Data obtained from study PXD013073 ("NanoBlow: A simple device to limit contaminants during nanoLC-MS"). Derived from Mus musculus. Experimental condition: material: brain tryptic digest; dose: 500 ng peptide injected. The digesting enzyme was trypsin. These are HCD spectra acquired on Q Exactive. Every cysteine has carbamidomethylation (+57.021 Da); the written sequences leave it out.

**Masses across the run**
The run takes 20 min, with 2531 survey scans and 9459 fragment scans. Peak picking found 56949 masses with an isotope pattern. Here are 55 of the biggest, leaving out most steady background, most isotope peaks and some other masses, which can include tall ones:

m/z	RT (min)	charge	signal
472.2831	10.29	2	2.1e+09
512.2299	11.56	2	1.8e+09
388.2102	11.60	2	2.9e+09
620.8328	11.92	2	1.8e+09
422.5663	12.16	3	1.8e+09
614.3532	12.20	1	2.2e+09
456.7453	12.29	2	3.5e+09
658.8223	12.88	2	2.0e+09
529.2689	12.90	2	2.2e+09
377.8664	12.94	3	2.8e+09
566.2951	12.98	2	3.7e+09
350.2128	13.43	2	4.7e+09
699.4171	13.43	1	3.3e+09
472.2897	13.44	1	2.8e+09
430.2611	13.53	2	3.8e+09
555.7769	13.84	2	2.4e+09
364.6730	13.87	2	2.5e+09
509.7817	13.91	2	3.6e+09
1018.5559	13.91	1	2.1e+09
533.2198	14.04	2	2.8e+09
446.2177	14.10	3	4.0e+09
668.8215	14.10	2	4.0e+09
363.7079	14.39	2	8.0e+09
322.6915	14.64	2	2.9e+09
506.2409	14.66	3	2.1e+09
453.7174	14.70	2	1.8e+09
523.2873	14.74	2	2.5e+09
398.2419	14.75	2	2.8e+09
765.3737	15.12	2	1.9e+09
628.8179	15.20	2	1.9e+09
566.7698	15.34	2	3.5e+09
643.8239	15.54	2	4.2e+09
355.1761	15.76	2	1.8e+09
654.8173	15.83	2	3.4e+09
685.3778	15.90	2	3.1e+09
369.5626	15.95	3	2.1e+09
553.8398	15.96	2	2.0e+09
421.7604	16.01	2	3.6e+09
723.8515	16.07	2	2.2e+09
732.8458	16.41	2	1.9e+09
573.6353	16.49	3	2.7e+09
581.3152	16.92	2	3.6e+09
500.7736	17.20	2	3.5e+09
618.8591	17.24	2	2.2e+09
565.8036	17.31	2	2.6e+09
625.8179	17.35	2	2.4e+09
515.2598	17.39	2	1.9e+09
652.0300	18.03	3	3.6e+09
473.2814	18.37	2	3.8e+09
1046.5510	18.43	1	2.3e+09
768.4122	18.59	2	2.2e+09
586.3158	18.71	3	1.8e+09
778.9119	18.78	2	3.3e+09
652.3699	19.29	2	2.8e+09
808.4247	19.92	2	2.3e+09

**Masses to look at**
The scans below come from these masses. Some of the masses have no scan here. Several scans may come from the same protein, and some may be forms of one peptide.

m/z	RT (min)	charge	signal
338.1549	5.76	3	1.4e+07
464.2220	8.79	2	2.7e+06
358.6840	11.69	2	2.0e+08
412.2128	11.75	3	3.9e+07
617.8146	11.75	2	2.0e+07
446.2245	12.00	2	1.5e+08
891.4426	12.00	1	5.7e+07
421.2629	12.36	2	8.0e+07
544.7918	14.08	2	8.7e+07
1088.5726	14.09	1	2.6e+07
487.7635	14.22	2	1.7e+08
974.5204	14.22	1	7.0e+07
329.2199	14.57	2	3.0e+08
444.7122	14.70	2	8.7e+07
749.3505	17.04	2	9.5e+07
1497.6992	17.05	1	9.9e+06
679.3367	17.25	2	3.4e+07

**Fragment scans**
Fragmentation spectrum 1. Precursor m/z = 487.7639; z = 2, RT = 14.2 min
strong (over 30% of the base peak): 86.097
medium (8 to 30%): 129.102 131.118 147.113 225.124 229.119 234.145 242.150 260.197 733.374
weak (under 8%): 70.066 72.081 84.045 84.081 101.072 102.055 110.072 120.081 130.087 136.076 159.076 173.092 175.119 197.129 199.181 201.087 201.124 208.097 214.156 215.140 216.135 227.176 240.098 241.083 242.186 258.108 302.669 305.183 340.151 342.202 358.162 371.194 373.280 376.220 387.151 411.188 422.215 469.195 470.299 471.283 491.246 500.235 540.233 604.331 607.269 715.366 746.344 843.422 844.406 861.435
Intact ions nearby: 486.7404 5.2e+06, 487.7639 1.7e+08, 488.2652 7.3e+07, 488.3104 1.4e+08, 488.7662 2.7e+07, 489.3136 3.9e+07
Leading candidate: LQELDAASK, almost certain
Source protein: Clathrin light chain B (Cltb, Q6IRU5)
Assigned peaks:
Imm-L/I: 86.097
y_1: 147.113
LD internal: 229.119
y_7: 733.374
b_2: 242.150
y_1-H2O: 129.102
b_2-NH3: 225.124
y_2: 234.145
y_4: 376.220
LD-CO internal: 201.124
y_6: 604.331
y_8-NH3: 844.406
y_8-H2O++: 422.215
y_1-NH3: 130.087
y_5: 491.246
Imm-K-NH3: 84.081
y_3: 305.183
Imm-E-H2O: 84.045
b_3: 371.194
y_8: 861.435
y_7-H2O: 715.366
Imm-Q: 101.072
QE internal: 258.108
y_2-H2O: 216.135
a_2: 214.156
ELD internal: 358.162
Imm-E: 102.055
y_6++: 302.669
ELD-H2O internal: 340.151
y_8-H2O: 843.422
QE-H2O internal: 240.098
AS internal: 159.076

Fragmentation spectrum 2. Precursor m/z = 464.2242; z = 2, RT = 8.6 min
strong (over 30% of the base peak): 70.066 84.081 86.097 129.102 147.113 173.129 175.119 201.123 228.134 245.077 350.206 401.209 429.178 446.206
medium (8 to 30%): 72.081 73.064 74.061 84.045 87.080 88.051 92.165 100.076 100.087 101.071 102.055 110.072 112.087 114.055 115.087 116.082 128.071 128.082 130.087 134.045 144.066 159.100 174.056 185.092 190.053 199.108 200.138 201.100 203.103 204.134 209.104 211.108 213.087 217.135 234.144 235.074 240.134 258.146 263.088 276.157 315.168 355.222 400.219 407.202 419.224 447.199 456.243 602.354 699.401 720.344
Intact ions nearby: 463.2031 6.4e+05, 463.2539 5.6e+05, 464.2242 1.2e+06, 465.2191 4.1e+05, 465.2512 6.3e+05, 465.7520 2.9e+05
Leading candidate: no reliable match

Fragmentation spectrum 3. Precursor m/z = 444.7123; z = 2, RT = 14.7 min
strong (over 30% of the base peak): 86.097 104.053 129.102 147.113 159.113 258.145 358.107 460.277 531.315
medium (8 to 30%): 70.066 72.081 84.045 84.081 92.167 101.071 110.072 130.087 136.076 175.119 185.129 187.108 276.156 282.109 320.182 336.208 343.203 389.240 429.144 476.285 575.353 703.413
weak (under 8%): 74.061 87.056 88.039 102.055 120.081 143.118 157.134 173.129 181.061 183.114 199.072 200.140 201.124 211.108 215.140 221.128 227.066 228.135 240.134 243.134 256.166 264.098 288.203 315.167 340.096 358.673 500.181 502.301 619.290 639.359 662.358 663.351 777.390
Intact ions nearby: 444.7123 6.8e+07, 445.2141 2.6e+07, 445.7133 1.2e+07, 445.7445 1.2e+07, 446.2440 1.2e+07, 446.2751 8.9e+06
Leading candidate: [Gln->pyro-Glu]-QQMELEK, about even or [Gln->pyro-Glu]-QQMEELK, less likely
Assigned peaks for the first candidate:
Imm-M: 104.053
Imm-L/I: 86.097
y_1: 147.113
y_1-H2O: 129.102
y_2-H2O: 258.145
y_2: 276.156
y_3: 389.240
Imm-K-NH3: 84.081
y_1-NH3: 130.087
a_1: 84.045
Imm-Q: 101.071
Imm-E: 102.055
b_4: 500.181
y_6: 777.390

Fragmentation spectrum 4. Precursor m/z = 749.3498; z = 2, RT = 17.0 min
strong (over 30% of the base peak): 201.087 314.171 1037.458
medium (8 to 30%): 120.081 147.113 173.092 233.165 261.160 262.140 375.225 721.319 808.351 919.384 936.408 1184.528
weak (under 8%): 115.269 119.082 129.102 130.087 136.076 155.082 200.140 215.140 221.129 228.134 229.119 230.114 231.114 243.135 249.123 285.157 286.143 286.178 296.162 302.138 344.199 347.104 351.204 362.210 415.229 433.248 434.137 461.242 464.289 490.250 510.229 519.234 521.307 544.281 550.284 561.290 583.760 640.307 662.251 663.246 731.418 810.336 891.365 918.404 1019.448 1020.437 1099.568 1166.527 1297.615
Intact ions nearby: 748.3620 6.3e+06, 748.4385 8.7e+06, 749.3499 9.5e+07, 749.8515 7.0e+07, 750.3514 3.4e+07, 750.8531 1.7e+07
Leading candidate: AELFTQSCADLDK, almost certain
Source protein: Spectrin beta chain, non-erythrocytic 1 (Sptbn1, Q62261)
Assigned peaks:
b_2: 201.087
y_9: 1037.458
b_3: 314.171
y_7: 808.351
a_2: 173.092
y_10: 1184.528
Imm-F: 120.081
LF-CO internal: 233.165
y_8: 936.408
y_6: 721.319
y_1: 147.113
y_2: 262.140
LF internal: 261.160
y_3: 375.225
y_4: 490.250
y_11: 1297.615
y_9-H2O++: 510.229
y_5: 561.290
y_10-H2O++: 583.760
TQ internal: 230.114
y_1-H2O: 129.102
a_3: 286.178
FT internal: 249.123
y_11-H2O++: 640.307
y_10-H2O: 1166.527
a_4: 433.248
SCAD internal: 434.137
y_1-NH3: 130.087
FT-CO internal: 221.129
y_9++: 519.234
LFT-H2O internal: 344.199
EL internal: 243.135
LFT internal: 362.210
b_4: 461.242
y_9-H2O: 1019.448
y_8-H2O: 918.404
FT-H2O internal: 231.114
y_9-NH3: 1020.437
DL internal: 229.119
EL-CO internal: 215.140
CAD internal: 347.104
b_5-H2O: 544.281
b_3-H2O: 296.162

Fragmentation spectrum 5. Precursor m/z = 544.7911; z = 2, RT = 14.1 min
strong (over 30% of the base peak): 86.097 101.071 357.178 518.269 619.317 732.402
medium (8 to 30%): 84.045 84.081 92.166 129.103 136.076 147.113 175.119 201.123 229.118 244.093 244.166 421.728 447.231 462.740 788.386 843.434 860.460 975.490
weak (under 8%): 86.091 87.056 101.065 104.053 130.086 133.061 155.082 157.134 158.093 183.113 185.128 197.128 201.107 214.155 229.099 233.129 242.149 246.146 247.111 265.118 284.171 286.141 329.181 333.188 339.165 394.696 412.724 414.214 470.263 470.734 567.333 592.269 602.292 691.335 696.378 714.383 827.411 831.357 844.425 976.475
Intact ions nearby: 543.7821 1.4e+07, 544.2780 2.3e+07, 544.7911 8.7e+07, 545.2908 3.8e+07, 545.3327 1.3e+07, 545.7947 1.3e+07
Leading candidate: LDQLTANSAR, almost certain
Source protein: Glial fibrillary acidic protein (Gfap, P03995)
Assigned peaks:
Imm-L/I: 86.097
y_6: 619.317
Imm-Q: 101.071
b_3: 357.178
y_7: 732.402
y_5: 518.269
b_2: 229.118
DQ internal: 244.093
y_8-H2O++: 421.728
Imm-Q-NH3: 84.045
y_1: 175.119
a_2: 201.123
y_4: 447.231
y_8: 860.460
y_9: 975.490
QL-CO internal: 214.155
y_3: 333.188
y_1-NH3: 158.093
Imm-N: 87.056
a_3: 329.181
QL internal: 242.149
b_3-H2O: 339.165
y_6-NH3: 602.292
b_4: 470.263

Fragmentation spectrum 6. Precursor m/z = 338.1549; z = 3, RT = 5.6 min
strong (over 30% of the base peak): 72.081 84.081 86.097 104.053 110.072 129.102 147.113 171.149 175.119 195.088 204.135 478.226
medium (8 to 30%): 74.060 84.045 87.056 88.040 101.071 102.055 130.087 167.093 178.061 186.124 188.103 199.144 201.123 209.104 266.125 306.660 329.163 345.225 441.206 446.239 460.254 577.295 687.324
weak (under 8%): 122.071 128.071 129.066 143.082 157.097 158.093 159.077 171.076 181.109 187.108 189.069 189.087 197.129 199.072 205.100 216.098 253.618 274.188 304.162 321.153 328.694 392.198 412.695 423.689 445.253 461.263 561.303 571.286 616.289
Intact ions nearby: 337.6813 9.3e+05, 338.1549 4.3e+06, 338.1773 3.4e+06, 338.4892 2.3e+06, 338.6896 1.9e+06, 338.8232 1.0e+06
Leading candidate: MGHAHSGMGK, almost certain
Source protein: Synapsin-1 (Syn1, O88935)
Assigned peaks:
Imm-M: 104.053
Imm-K-NH3: 84.081
y_1-H2O: 129.102
Imm-H: 110.072
y_2: 204.135
y_1: 147.113
y_1-NH3: 130.087
y_1++: 74.060
y_9++: 441.206
y_7: 687.324
GHA internal: 266.125
y_2-H2O: 186.124
y_4: 392.198
y_6: 616.289
y_8++: 412.695
y_2-NH3: 187.108
b_2: 189.069

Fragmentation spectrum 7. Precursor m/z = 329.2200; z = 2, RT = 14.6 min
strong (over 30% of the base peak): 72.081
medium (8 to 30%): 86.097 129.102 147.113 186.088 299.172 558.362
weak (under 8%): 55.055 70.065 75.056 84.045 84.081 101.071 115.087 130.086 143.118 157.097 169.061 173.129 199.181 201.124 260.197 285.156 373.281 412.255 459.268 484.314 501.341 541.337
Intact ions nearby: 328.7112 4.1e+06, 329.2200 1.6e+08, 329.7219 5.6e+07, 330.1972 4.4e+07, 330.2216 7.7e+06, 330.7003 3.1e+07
Leading candidate: GVAVALK, less likely
Assigned peaks:
Imm-V: 72.081
Imm-L/I: 86.097
y_1: 147.113
a_2: 129.102
y_2: 260.197
y_1-NH3: 130.086
b_2: 157.097
Imm-K-NH3: 84.081
y_5-NH3: 484.314
y_5: 501.341

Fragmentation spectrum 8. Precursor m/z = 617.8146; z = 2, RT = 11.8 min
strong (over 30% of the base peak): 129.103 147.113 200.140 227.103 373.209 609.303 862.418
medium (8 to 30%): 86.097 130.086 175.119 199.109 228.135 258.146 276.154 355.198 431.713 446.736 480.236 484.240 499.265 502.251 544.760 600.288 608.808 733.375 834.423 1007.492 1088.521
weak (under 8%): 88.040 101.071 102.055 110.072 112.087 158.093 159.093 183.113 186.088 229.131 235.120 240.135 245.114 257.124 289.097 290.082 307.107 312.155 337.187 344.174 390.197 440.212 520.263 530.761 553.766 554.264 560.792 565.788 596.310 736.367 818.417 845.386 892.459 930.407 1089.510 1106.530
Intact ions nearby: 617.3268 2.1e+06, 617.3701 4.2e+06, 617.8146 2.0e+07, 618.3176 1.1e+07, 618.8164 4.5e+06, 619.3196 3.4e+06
Leading candidate: NLDRPHEPEK, almost certain
Source protein: Actin-binding protein WASF1 (Wasf1, Q8R5H6)
Assigned peaks:
y_3: 373.209
b_7: 862.418
y_1: 147.113
y_1-H2O: 129.103
precursor-NH3++: 609.303
a_2: 200.140
EP internal: 227.103
b_6: 733.375
a_7: 834.423
b_9++: 544.760
y_1-NH3: 130.086
precursor-H2O++: 608.808
Imm-L/I: 86.097
b_4: 499.265
y_7++: 446.736
b_2: 228.135
EP-CO internal: 199.109
y_8: 1007.492
y_2-H2O: 258.146
b_8++: 480.236
b_7++: 431.713
b_9: 1088.521
y_4-H2O: 484.240
y_2: 276.154
y_3-H2O: 355.198
y_4: 502.251
y_9++: 560.792
Imm-E: 102.055
Imm-H: 110.072
y_6: 736.367
PH internal: 235.120
b_7-NH3: 845.386
Imm-D: 88.040
Imm-R-NH3: 112.087
RPHE internal: 520.263
y_7: 892.459

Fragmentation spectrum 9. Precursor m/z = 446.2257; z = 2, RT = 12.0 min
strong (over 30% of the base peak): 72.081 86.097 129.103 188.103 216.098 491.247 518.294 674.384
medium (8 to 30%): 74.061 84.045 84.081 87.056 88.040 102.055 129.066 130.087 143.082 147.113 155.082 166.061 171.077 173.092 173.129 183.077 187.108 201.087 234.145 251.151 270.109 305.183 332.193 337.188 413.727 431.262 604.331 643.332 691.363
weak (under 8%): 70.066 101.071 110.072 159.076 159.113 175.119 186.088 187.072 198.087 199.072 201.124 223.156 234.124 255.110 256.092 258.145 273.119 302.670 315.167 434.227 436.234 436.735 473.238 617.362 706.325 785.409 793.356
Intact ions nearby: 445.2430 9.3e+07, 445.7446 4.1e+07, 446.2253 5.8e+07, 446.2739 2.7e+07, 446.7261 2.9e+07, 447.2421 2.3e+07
Leading candidate: EASLGEASK, almost certain
Source protein: Spectrin beta chain, non-erythrocytic 1 (Sptbn1, Q62261)
Assigned peaks:
Imm-L/I: 86.097
y_5: 491.247
y_1-H2O: 129.103
a_2: 173.092
y_1: 147.113
y_3: 305.183
y_2: 234.145
y_7: 691.363
Imm-K-NH3: 84.081
b_2-H2O: 183.077
a_1: 102.055
Imm-E-H2O: 84.045
y_1-NH3: 130.087
b_2: 201.087
y_6: 604.331
b_3-H2O: 270.109
y_4: 434.227
SLG internal: 258.145
y_5-H2O: 473.238
y_6++: 302.670
Apparently also in the isolation window: NTGVSVGQK [z=2] - b_2 216.098, b_3 273.119, y_3 332.193, y_4 431.262, y_5 518.294, y_6 617.362, y_7 674.384

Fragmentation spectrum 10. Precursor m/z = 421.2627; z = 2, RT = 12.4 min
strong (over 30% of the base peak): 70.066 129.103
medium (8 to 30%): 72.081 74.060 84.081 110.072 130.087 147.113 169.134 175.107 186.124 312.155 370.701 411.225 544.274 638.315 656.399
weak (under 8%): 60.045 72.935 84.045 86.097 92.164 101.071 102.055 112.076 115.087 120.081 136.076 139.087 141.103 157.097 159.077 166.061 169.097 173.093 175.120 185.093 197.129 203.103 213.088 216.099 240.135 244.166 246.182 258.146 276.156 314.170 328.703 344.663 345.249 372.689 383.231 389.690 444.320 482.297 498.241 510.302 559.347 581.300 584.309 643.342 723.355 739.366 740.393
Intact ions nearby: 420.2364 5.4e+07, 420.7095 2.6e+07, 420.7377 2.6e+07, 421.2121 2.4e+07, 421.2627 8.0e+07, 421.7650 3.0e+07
Leading candidate: GKPDVVVK, almost certain
Source protein: Acetyl-CoA acetyltransferase, mitochondrial (Acat1, Q8QZT1)
Assigned peaks:
y_1-H2O: 129.103
Imm-P: 70.066
y_6: 656.399
Imm-V: 72.081
b_2: 186.124
Imm-K-NH3: 84.081
y_1-NH3: 130.087
PDV internal: 312.155
PDVV internal: 411.225
y_1: 147.113
y_6++: 328.703
b_2-NH3: 169.097
y_2: 246.182
y_4: 444.320
y_3: 345.249
y_5: 559.347
DVV internal: 314.170
b_5-H2O++: 240.135

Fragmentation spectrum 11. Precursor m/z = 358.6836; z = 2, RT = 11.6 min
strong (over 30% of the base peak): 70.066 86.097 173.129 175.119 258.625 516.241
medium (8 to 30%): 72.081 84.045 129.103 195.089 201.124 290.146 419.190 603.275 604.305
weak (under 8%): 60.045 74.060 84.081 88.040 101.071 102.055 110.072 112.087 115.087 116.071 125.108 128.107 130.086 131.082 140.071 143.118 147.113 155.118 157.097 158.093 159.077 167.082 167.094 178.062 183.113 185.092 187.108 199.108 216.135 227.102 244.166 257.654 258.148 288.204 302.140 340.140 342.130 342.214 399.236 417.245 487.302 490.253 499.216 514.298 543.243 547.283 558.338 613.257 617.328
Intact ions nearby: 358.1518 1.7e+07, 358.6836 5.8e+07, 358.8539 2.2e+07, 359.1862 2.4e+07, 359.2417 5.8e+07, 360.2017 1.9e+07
Leading candidate: no peptide assigned

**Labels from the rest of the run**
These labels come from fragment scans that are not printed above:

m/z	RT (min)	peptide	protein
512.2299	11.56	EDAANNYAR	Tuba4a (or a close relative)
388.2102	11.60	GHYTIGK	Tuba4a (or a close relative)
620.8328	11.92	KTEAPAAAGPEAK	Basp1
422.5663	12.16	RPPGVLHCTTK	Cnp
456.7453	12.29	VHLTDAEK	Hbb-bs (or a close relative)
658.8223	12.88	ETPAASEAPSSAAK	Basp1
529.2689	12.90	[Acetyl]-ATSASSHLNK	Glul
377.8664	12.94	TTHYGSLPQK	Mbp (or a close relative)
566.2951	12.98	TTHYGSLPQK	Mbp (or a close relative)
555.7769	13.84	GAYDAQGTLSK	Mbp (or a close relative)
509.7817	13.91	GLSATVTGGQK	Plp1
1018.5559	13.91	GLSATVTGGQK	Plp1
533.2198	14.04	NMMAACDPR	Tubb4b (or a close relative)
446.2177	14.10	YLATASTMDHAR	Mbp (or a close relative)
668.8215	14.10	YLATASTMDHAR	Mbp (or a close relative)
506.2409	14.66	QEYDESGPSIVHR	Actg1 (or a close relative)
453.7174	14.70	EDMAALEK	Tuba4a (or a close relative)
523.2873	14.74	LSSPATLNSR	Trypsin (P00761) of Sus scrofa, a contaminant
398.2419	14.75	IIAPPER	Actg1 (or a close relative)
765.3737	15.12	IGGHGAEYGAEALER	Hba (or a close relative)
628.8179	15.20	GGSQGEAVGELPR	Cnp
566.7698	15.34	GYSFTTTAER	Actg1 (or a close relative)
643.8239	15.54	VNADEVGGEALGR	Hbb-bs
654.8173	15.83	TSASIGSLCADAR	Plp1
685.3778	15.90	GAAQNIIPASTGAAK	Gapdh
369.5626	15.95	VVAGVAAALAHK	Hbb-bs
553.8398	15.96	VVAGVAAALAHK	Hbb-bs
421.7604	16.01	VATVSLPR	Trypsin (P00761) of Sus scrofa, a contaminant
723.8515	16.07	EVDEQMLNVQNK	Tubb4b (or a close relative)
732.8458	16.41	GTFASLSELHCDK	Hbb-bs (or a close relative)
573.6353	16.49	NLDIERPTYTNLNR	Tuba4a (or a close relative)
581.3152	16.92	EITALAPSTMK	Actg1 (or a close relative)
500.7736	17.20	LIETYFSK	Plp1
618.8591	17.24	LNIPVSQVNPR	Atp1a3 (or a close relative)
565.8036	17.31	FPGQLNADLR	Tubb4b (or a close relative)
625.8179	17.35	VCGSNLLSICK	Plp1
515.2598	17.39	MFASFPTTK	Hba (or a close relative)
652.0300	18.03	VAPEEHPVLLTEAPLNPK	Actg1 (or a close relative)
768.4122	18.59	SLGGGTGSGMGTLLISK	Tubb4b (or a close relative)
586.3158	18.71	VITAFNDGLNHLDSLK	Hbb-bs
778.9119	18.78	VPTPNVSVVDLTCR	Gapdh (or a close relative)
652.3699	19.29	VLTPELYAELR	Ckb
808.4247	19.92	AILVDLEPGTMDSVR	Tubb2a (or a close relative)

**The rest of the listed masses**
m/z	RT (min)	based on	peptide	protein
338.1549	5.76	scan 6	MGHAHSGMGK	Syn1
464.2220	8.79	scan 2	not assigned	-
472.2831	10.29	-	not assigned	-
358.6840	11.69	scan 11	not assigned	-
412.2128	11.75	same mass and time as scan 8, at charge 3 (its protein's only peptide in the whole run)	NLDRPHEPEK	Wasf1 (rests on one peptide)
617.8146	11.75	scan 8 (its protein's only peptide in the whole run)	NLDRPHEPEK	Wasf1 (rests on one peptide)
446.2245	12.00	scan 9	EASLGEASK	Sptbn1
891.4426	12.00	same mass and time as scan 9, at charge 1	EASLGEASK	Sptbn1
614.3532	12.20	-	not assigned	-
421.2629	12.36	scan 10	GKPDVVVK	Acat1
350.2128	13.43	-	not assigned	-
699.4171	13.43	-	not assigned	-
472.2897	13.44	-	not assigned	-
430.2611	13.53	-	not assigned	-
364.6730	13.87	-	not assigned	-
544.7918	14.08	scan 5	LDQLTANSAR	Gfap
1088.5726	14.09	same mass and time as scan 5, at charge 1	LDQLTANSAR	Gfap
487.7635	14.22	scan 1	LQELDAASK	Cltb
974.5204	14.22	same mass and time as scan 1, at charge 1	LQELDAASK	Cltb
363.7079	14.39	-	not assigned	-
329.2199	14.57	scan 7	GVAVALK (only a guess)	-
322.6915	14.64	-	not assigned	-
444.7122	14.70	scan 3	[Gln->pyro-Glu]-QQMELEK (only a guess)	-
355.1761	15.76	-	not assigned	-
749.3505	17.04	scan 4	AELFTQSCADLDK	Sptbn1
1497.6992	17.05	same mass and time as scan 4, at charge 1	AELFTQSCADLDK	Sptbn1
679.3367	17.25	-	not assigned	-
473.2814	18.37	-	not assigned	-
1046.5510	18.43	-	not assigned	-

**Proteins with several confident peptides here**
- Scans 4 and 9: 2 peptides of Spectrin beta chain, non-erythrocytic 1 (Sptbn1, Q62261). These scans cover residues 1055-1063 and 1382-1394 of its 2363 residues.